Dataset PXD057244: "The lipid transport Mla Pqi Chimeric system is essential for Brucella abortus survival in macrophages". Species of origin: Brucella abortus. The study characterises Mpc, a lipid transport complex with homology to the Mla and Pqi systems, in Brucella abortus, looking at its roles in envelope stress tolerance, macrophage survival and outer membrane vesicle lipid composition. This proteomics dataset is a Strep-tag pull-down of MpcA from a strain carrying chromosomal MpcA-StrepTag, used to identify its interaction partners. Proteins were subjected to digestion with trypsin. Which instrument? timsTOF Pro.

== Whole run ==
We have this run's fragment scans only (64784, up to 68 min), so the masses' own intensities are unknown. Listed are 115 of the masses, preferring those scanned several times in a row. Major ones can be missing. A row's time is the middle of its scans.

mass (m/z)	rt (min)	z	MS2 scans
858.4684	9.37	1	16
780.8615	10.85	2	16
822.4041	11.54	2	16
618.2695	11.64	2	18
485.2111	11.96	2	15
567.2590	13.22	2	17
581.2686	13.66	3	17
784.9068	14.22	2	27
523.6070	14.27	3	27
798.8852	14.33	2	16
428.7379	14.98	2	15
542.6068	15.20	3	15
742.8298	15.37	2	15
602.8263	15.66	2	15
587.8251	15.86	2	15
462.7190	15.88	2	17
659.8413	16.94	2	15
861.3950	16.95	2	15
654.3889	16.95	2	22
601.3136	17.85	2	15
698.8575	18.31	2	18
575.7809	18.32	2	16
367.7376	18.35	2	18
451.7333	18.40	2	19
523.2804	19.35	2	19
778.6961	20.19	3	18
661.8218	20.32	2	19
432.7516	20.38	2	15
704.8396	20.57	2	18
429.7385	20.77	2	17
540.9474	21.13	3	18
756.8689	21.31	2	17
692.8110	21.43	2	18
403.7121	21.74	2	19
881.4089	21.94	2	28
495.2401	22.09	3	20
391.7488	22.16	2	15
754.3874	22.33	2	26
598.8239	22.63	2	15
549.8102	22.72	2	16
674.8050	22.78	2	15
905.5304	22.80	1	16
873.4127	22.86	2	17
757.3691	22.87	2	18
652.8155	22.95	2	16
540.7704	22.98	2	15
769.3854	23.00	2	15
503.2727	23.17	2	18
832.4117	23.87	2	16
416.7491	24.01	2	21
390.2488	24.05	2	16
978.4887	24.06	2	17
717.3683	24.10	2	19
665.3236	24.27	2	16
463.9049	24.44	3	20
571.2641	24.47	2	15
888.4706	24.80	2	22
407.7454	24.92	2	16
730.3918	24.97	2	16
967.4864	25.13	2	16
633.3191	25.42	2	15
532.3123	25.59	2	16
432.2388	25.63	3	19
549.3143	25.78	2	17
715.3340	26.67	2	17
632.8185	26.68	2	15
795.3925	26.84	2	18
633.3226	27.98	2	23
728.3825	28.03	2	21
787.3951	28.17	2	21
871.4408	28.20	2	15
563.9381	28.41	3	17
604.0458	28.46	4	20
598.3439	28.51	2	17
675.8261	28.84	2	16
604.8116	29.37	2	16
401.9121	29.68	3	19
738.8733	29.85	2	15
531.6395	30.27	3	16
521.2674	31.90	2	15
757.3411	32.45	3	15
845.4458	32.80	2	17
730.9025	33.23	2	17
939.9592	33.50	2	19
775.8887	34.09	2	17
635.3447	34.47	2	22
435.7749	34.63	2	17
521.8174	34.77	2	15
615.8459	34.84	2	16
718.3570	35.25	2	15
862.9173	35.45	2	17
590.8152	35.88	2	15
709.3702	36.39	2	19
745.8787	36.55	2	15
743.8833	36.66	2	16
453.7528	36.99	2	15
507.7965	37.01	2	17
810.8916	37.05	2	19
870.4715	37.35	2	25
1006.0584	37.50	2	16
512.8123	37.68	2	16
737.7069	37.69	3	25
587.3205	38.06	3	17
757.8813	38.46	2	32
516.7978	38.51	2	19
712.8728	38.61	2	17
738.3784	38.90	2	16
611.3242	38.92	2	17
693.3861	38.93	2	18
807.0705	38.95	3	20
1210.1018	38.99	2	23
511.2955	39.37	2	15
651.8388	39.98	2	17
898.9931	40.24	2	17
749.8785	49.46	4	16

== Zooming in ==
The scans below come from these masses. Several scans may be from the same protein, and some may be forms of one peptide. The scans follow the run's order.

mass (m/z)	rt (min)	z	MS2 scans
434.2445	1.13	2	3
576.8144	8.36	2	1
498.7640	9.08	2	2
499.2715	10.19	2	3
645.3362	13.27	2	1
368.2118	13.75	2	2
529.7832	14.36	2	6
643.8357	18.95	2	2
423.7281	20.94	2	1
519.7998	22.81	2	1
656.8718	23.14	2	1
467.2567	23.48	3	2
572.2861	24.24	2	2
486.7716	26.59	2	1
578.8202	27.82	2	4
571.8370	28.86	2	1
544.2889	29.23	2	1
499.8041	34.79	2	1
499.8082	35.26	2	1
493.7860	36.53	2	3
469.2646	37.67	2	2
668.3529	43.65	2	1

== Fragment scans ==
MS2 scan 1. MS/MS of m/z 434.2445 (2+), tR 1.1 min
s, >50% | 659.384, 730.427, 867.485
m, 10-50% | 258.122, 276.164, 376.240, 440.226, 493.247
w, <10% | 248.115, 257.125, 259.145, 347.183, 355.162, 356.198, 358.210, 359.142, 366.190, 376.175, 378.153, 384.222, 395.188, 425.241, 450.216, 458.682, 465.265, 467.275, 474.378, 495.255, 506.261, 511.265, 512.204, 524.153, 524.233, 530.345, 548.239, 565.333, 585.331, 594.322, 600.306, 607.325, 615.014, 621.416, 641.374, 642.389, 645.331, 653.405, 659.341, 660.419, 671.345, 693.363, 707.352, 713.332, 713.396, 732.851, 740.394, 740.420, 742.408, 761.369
Proposed peptides: {"HAGQVVTR": "99%"}
From: DNA-binding response regulator (BruAb1_0631, Q57EC8)
Fragment assignments:
* 659.384 = y6
* 730.427 = y7
* 493.247 = b5
* 276.164 = y2
* 358.210 = y3-NH3
* 713.396 = y7-NH3
* 259.145 = y2-NH3
* 384.222 = int GQVV
* 248.115 = b3-H2O
* 585.331 = y5-NH3
* 425.241 = precursor-H2O++
* 641.374 = y6-H2O
* 347.183 = b7++
* 693.363 = b7
* 376.175 = b4-H2O

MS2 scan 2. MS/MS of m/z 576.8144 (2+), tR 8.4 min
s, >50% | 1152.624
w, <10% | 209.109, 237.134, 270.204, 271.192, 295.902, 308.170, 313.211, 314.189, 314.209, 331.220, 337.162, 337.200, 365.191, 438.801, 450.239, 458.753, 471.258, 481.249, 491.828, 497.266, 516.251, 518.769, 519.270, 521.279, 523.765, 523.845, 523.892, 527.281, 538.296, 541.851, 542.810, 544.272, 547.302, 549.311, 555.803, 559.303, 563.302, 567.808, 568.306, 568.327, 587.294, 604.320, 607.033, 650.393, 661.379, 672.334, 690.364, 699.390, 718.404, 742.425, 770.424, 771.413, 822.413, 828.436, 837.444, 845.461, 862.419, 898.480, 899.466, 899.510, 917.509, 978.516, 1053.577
Proposed peptides: {"VHAGAIASDRR": "99%"}
From: IdhA, myo-inositol 2-dehydrogenase (idhA, Q578J6)
Fragment assignments:
* 1152.624 = precursor
* 899.466 = y9-NH3
* 568.306 = precursor-NH3++
* 313.211 = y2-H2O
* 828.436 = y8-NH3
* 567.808 = precursor-H2O++
* 527.281 = y10++
* 822.413 = b9
* 337.162 = int HAGA
* 450.239 = y9-NH3++
* 237.134 = b2
* 331.220 = y2
* 481.249 = b10-NH3++
* 845.461 = y8
* 699.390 = y6-H2O
* 314.189 = y2-NH3
* 978.516 = b10
* 771.413 = y7-NH3
* 770.424 = y7-H2O
* 898.480 = y9-H2O
* 549.311 = b6
* 365.191 = b4
* 458.753 = y9++
* 518.769 = y10-NH3++
* 308.170 = b3
* 604.320 = y5
* 587.294 = y5-NH3
* 337.200 = a4
* 516.251 = y4-NH3

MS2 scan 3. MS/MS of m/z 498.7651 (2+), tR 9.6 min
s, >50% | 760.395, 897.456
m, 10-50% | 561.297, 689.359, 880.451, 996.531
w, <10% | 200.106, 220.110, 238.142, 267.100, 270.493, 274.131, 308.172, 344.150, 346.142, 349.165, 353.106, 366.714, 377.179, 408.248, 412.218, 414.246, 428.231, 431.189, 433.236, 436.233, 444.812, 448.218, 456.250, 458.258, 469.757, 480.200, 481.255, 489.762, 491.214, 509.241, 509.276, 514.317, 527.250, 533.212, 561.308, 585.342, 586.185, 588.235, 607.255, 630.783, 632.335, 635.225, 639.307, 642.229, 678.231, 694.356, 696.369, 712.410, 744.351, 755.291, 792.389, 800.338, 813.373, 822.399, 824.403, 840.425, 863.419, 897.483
Against scan 2, this peptide measures about 156.10 Da lighter. Shared peaks include that scan's b3 and b9. Moved by the same mass: that scan's y5 to 448.218 (y4 here), y8 to 689.359 (y7 here).
Proposed peptides: {"VHAGAIASDR": "99%"}
From: IdhA, myo-inositol 2-dehydrogenase (idhA, Q578J6)
Fragment assignments:
* 760.395 = y8
* 897.456 = y9
* 689.359 = y7
* 996.531 = precursor
* 561.297 = y5
* 632.335 = y6
* 448.218 = y4
* 377.179 = y3
* 436.233 = b5
* 489.762 = precursor-H2O++
* 200.106 = int AGA
* 431.189 = y4-NH3
* 308.172 = b3
* 822.399 = b9

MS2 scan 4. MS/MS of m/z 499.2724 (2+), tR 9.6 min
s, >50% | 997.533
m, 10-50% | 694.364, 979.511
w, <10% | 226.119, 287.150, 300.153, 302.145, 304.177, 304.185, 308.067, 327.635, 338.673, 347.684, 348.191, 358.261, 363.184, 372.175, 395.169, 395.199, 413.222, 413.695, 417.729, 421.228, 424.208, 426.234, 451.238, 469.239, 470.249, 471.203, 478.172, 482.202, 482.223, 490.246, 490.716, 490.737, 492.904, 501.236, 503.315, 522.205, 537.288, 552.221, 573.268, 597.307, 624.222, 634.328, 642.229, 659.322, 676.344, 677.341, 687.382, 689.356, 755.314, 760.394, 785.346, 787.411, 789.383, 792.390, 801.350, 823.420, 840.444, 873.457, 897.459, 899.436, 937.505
Proposed peptides: {"VHAGAIASDR selected as M+1": "25%", "something else": "75%"}
From: IdhA, myo-inositol 2-dehydrogenase (idhA, Q578J6), if the peptide is right
Fragment assignments:
* 897.459 = y9
* 689.356 = y7
* 760.394 = y8
* 490.246 = precursor-NH3++

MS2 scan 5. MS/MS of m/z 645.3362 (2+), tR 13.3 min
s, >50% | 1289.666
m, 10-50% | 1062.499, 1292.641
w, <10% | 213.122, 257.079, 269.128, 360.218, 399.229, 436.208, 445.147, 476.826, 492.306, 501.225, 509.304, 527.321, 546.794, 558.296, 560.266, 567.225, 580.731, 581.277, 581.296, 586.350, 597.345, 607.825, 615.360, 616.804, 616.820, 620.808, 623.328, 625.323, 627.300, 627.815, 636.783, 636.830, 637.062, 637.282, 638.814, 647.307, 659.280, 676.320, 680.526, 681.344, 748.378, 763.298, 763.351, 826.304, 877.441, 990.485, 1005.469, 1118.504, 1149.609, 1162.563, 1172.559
Proposed peptides: {"KVGELSGGMQQR": "90%"}
From: Trimethylamine N-oxide transport system ATP-binding protein TmoW (BruAb1_1568, Q57BU0)
Fragment assignments:
* 1289.666 = precursor
* 1062.499 = y10
* 636.830 = precursor-NH3++
* 763.351 = y7
* 676.320 = y6
* 527.321 = b5
* 581.296 = y11++
* 509.304 = b5-H2O
* 1005.469 = y9

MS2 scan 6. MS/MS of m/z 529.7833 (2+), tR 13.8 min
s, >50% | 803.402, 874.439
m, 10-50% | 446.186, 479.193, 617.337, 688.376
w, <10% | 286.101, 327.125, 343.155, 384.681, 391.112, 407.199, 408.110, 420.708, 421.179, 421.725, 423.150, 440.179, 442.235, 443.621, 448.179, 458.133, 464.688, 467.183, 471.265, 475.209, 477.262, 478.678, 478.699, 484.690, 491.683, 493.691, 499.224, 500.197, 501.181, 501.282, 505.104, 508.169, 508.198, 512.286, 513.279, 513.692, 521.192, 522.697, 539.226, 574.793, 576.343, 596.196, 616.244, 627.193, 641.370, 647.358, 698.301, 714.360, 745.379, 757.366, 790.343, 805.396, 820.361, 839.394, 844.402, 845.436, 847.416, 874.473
Proposed peptides: {"AIADASGAQVR": "90%"}
From: IdhA, myo-inositol 2-dehydrogenase (idhA, Q578J6)
Fragment assignments:
* 874.439 = y9
* 803.402 = y8
* 688.376 = y7
* 617.337 = y6
* 442.235 = b5
* 513.279 = y5-NH3

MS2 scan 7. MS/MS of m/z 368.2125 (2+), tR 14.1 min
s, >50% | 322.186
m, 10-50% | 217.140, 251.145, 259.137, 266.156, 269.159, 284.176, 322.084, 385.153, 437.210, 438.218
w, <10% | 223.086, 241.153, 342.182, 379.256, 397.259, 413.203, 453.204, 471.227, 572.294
Proposed peptides: no confident match

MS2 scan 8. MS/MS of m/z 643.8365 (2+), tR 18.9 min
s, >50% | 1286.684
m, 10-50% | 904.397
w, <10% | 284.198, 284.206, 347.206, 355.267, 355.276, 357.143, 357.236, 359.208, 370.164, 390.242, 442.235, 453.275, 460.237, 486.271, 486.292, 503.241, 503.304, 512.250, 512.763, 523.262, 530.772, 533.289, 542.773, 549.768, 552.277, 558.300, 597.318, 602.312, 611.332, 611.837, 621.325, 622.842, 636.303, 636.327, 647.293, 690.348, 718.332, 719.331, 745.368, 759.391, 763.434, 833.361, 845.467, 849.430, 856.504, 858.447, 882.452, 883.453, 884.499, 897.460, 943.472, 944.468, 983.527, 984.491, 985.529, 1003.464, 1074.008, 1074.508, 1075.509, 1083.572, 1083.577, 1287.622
Proposed peptides: {"LVAVADANEDAAK": "99%"}
From: IdhA, myo-inositol 2-dehydrogenase (idhA, Q578J6)
Fragment assignments:
* 904.397 = y9
* 833.361 = y8
* 284.198 = b3
* 883.453 = b9
* 1074.508 = y11
* 1003.464 = y10
* 647.293 = y6
* 718.332 = y7

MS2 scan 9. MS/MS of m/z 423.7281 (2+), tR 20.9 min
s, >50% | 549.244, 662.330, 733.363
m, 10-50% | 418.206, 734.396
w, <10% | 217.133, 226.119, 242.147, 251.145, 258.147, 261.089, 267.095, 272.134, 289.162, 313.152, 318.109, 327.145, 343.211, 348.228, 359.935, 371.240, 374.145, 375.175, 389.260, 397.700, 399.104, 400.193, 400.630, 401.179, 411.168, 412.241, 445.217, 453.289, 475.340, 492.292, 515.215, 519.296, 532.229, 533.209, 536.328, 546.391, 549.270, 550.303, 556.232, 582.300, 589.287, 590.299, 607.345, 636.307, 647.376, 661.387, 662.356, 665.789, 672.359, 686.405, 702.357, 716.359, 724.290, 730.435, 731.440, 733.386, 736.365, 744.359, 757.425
Proposed peptides: {"IAIMEGGR": "99%"}
From: Trimethylamine N-oxide transport system ATP-binding protein TmoW (BruAb1_1568, Q57BU0)
Fragment assignments:
* 549.244 = y5
* 733.363 = y7
* 662.330 = y6
* 418.206 = y4
* 289.162 = y3
* 401.179 = y4-NH3
* 272.134 = y3-NH3
* 261.089 = int ME
* 400.193 = y4-H2O

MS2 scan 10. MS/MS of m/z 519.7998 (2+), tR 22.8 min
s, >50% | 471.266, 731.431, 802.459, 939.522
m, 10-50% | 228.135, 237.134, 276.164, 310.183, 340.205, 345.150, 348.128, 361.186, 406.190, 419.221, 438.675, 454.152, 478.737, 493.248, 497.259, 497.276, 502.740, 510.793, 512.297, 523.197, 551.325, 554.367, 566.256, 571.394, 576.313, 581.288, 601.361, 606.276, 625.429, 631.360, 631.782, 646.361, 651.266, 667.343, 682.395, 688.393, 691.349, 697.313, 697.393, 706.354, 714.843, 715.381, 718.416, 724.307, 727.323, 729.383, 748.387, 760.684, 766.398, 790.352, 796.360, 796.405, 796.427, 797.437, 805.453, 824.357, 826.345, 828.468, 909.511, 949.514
Proposed peptides: {"VHAC(cam)LAVIR": "99%"}
From: IdhA, myo-inositol 2-dehydrogenase (idhA, Q578J6)
Fragment assignments:
* 939.522 = y8
* 802.459 = y7
* 731.431 = y6
* 571.394 = y5
* 237.134 = b2
* 581.288 = b5
* 510.793 = precursor-H2O++
* 554.367 = y5-NH3

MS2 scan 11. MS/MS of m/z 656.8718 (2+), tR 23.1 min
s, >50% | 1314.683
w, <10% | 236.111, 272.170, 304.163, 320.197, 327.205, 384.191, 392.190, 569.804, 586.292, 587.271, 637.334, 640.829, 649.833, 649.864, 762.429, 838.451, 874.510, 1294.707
Proposed peptides: {"RQSVDITLQPR": "90%"}
From: DNA-binding response regulator (BruAb1_0631, Q57EC8)
Fragment assignments:
* 586.292 = b5
* 569.804 = b10++
* 272.170 = y2

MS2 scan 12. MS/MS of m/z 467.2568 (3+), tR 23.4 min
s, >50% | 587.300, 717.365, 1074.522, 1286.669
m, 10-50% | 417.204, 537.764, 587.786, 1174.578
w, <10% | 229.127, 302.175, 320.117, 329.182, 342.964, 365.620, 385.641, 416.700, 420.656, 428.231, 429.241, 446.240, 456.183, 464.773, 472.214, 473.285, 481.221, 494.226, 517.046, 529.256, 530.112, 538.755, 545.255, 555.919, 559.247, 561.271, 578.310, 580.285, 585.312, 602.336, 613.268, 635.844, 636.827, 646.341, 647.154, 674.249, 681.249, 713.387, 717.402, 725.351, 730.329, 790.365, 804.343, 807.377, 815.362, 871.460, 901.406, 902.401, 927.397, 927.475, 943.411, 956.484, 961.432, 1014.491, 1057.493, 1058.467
Proposed peptides: {"ILVIEDDREAAR": "99%"}
From: DNA-binding response regulator (BruAb1_0631, Q57EC8)
Fragment assignments:
* 587.300 = y10++
* 1286.669 = y11
* 1074.522 = y9
* 717.365 = y6
* 537.764 = y9++
* 961.432 = y8
* 472.214 = y8-H2O++
* 815.362 = y7-NH3
* 943.411 = y8-H2O
* 1057.493 = y9-NH3
* 446.240 = y4
* 529.256 = y9-NH3++
* 585.312 = y5-NH3
* 428.231 = y4-H2O
* 481.221 = y8++
* 602.336 = y5
* 229.127 = y2-NH3
* 416.700 = y7++

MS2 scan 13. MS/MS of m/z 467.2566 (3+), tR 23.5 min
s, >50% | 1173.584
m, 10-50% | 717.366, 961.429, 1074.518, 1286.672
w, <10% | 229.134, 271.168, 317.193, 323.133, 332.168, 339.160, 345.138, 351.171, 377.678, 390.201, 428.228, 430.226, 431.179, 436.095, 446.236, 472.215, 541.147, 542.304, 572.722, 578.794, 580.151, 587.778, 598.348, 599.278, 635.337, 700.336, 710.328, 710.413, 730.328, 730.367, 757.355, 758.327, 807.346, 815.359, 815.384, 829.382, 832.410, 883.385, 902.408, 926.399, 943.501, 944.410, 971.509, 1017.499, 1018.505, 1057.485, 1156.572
The same precursor as scan 12 and at about the same time. Shared peaks include that scan's y4, y6, y8, y9 and y11.
Proposed peptides: {"ILVIEDDREAAR": "99%"}
From: DNA-binding response regulator (BruAb1_0631, Q57EC8)
Fragment assignments:
* 1173.584 = y10
* 1286.672 = y11
* 1074.518 = y9
* 961.429 = y8
* 717.366 = y6
* 1057.485 = y9-NH3
* 446.236 = y4
* 472.215 = y8-H2O++
* 944.410 = y8-NH3
* 317.193 = y3
* 428.228 = y4-H2O
* 815.359 = y7-NH3
* 700.336 = y6-NH3

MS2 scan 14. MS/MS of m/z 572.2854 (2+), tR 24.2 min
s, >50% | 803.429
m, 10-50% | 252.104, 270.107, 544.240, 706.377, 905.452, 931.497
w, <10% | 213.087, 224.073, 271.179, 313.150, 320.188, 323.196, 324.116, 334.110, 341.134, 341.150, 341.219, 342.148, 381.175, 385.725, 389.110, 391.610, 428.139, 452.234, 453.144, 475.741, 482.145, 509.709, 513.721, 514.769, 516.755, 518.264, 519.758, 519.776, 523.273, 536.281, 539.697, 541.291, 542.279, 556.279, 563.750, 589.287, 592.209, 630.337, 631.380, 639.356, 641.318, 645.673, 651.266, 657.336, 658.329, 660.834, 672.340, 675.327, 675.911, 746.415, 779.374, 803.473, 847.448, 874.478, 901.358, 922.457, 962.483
Proposed peptides: {"DPGAPPADYIK": "99%"}
From: IdhA, myo-inositol 2-dehydrogenase (idhA, Q578J6)
Fragment assignments:
* 803.429 = y7
* 270.107 = b3
* 706.377 = y6
* 931.497 = y9
* 544.240 = int PPADY
* 313.150 = a4
* 213.087 = b2
* 341.150 = b4
* 874.478 = y8
* 381.175 = int PPAD
* 514.769 = y10++

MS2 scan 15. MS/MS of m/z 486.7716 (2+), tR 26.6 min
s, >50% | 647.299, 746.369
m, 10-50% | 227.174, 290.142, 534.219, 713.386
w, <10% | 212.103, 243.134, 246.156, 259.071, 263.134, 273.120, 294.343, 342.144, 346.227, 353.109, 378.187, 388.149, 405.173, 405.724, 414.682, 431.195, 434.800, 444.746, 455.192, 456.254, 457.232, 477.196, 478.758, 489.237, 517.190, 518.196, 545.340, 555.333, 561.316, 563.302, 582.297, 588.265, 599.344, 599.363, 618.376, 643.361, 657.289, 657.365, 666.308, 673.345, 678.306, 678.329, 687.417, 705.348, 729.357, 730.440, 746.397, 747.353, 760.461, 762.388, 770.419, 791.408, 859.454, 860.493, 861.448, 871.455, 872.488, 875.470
Compared with scan 13, this peptide measures about 427.22 Da lighter. Shifted by that mass: that scan's y8 to 534.219 (y4 here), y9 to 647.299 (y5 here), y10 to 746.369 (y6 here), y11 to 859.454 (y7 here).
Proposed peptides: {"ILVIEDDR": "99%"}
From: DNA-binding response regulator (BruAb1_0631, Q57EC8)
Fragment assignments:
* 746.369 = y6
* 647.299 = y5
* 534.219 = y4
* 227.174 = b2
* 859.454 = y7
* 405.173 = y3
* 388.149 = y3-NH3
* 457.232 = int VIED
* 273.120 = y2-NH3
* 243.134 = int IE
* 517.190 = y4-NH3

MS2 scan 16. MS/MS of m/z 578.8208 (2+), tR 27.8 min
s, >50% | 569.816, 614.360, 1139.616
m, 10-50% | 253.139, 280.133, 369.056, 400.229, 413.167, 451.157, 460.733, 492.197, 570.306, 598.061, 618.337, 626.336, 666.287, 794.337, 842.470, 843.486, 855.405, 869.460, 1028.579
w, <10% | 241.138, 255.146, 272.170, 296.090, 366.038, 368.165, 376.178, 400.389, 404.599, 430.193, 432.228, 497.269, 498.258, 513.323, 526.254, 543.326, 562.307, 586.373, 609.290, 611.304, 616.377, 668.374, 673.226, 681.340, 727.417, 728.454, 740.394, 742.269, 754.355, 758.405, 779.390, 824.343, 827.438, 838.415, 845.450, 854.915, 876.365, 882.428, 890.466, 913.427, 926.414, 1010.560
Proposed peptides: {"QSVDITLQPR": "99%"}
From: DNA-binding response regulator (BruAb1_0631, Q57EC8)
Fragment assignments:
* 569.816 = precursor-H2O++
* 614.360 = y5
* 570.306 = precursor-NH3++
* 842.470 = y7
* 413.167 = b4-NH3
* 1028.579 = y9
* 400.229 = y3
* 255.146 = y2-NH3
* 526.254 = b5-NH3
* 272.170 = y2
* 1010.560 = y9-H2O
* 430.193 = b4

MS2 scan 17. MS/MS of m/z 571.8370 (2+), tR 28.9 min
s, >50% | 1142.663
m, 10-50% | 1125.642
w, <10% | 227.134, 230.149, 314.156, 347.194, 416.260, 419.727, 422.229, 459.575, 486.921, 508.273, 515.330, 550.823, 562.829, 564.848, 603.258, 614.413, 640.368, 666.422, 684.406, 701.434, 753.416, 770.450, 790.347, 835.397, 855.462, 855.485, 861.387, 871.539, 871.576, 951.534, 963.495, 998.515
Proposed peptides: {"RDGLSVVAGLR": "90%"}
From: DNA-binding response regulator (BruAb1_0631, Q57EC8)
Fragment assignments:
* 1142.663 = precursor
* 701.434 = y7
* 515.330 = y5
* 951.534 = b10-NH3
* 419.727 = b9-NH3++
* 871.539 = y9
* 684.406 = y7-NH3
* 855.462 = b9
* 416.260 = y4
* 562.829 = precursor-H2O++

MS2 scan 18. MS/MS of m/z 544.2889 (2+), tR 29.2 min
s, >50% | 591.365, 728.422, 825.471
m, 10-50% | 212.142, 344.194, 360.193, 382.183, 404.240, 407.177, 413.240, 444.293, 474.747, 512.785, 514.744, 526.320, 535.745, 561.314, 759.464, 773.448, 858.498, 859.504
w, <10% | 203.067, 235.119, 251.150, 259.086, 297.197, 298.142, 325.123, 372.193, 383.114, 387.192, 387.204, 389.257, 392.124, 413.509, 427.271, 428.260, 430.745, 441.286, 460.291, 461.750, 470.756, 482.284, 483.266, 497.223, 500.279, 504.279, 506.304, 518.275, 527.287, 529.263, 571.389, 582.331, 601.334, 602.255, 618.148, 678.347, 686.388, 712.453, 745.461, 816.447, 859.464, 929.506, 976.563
Proposed peptides: {"FDPHFVAVR": "99%"}
From: IdhA, myo-inositol 2-dehydrogenase (idhA, Q578J6)
Fragment assignments:
* 728.422 = y6
* 825.471 = y7
* 591.365 = y5
* 413.240 = y7++
* 444.293 = y4
* 497.223 = b4
* 470.756 = y8++
* 235.119 = int PH
* 427.271 = y4-NH3
* 461.750 = y8-H2O++

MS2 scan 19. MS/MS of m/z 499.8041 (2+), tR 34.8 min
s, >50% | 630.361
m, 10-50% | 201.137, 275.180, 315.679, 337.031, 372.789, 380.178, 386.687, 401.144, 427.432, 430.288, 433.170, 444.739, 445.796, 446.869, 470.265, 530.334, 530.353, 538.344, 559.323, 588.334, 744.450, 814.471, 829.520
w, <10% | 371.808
Proposed peptides: {"ALALAEAALR": "90%"}
From: IdhA, myo-inositol 2-dehydrogenase (idhA, Q578J6)
Fragment assignments:
* 630.361 = y6
* 559.323 = y5
* 315.679 = y6++
* 814.471 = y8

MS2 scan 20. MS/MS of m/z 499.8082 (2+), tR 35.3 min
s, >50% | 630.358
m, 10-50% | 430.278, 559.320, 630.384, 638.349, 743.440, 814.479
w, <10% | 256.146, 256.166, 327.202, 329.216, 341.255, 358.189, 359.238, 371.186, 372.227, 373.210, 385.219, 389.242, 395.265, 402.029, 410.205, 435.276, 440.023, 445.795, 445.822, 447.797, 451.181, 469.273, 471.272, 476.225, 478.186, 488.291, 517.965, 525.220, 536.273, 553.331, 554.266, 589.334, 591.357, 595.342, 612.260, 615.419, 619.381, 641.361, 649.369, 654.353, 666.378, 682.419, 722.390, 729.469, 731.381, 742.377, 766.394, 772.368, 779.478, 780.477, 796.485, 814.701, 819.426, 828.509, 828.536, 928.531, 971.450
Same precursor as scan 19 and at about the same time. Recurring here: that scan's y5, y6 and y8.
Proposed peptides: {"ALALAEAALR": "90%"}
From: IdhA, myo-inositol 2-dehydrogenase (idhA, Q578J6)
Fragment assignments:
* 630.358 = y6
* 814.479 = y8
* 743.440 = y7
* 559.320 = y5
* 430.278 = y4
* 256.166 = b3
* 359.238 = y3
* 372.227 = y7++

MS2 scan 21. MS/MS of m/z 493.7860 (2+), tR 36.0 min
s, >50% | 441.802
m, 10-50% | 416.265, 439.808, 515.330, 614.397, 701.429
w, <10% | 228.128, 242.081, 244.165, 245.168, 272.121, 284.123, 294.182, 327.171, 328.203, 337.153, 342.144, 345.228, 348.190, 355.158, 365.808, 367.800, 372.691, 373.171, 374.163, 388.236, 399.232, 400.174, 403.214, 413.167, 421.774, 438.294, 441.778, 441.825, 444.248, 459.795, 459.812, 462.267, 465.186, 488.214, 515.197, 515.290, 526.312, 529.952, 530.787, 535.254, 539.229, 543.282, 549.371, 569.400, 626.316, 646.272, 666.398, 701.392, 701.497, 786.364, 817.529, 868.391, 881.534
Compared with scan 17, the neutral mass is about 156.10 Da lighter. Recurring here: that scan's y4, y5 and y7.
Proposed peptides: {"DGLSVVAGLR": "99%"}
From: DNA-binding response regulator (BruAb1_0631, Q57EC8)
Fragment assignments:
* 701.429 = y7
* 515.330 = y5
* 614.397 = y6
* 416.265 = y4
* 355.158 = b4-H2O
* 345.228 = y3
* 399.232 = y4-NH3
* 373.171 = b4

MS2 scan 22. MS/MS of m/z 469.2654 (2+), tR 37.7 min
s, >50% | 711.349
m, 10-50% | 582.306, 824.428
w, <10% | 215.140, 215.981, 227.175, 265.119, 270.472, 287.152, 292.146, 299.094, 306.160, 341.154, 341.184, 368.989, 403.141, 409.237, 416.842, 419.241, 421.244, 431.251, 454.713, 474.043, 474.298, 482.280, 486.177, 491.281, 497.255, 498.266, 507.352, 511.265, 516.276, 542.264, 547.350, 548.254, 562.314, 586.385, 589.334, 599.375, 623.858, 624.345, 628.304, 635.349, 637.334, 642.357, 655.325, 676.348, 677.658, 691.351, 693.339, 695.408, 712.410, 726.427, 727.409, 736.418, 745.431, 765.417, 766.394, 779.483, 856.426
Proposed peptides: {"LLEYLMR": "99%"}
From: DNA-binding response regulator (BruAb1_0631, Q57EC8)
Fragment assignments:
* 711.349 = y5
* 582.306 = y4
* 824.428 = y6
* 693.339 = y5-H2O
* 419.241 = y3
* 227.175 = b2
* 306.160 = y2

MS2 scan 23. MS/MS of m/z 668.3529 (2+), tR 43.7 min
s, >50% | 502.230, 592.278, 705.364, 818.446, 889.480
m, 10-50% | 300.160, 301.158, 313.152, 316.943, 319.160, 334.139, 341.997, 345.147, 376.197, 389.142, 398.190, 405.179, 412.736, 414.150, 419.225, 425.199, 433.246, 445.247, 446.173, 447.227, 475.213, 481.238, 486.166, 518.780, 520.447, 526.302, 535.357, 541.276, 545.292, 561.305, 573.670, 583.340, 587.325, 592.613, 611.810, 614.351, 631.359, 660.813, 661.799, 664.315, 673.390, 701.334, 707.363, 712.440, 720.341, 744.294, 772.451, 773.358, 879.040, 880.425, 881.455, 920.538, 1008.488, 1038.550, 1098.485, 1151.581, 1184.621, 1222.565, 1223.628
Proposed peptides: not identified

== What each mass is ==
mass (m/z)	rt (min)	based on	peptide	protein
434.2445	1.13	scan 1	HAGQVVTR	DNA-binding response regulator (Q57EC8)
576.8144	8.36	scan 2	VHAGAIASDRR	idhA
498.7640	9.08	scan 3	VHAGAIASDR	idhA
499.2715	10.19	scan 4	VHAGAIASDR selected as M+1 (only a guess)	idhA, if the peptide is right
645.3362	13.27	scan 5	KVGELSGGMQQR	Trimethylamine N-oxide transport system ATP-binding protein TmoW (Q57BU0)
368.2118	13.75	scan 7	unknown	-
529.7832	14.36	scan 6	AIADASGAQVR	idhA
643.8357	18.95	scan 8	LVAVADANEDAAK	idhA
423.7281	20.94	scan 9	IAIMEGGR	Trimethylamine N-oxide transport system ATP-binding protein TmoW (Q57BU0)
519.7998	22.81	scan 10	VHAC(cam)LAVIR	idhA
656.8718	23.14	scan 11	RQSVDITLQPR	DNA-binding response regulator (Q57EC8)
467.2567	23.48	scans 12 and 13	ILVIEDDREAAR	DNA-binding response regulator (Q57EC8)
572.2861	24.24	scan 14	DPGAPPADYIK	idhA
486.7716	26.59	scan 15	ILVIEDDR	DNA-binding response regulator (Q57EC8)
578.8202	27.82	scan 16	QSVDITLQPR	DNA-binding response regulator (Q57EC8)
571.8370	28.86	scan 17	RDGLSVVAGLR	DNA-binding response regulator (Q57EC8)
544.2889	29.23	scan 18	FDPHFVAVR	idhA
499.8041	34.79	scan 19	ALALAEAALR	idhA
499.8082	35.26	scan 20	ALALAEAALR	idhA
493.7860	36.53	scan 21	DGLSVVAGLR	DNA-binding response regulator (Q57EC8)
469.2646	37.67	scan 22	LLEYLMR	DNA-binding response regulator (Q57EC8)
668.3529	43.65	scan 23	unknown	-

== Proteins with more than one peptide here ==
- Scans 1, 11, 12, 13, 15, 16, 17, 21 and 22: 8 peptides of DNA-binding response regulator (BruAb1_0631, Q57EC8). These scans cover residues 3-14, 57-67, 144-154 and 158-172 of its 235 residues.
- Scans 2, 3, 6, 8, 10, 14, 18, 19 and 20: 8 peptides of IdhA, myo-inositol 2-dehydrogenase (idhA, Q578J6). These scans cover residues 16-26, 29-52, 102-110, 124-132, 152-162 and 310-319 of its 334 residues. Scan 4 may belong here too.
- Scans 5 and 9: 2 peptides of Trimethylamine N-oxide transport system ATP-binding protein TmoW (BruAb1_1568, Q57BU0). These scans cover residues 164-175 and 238-245 of its 348 residues.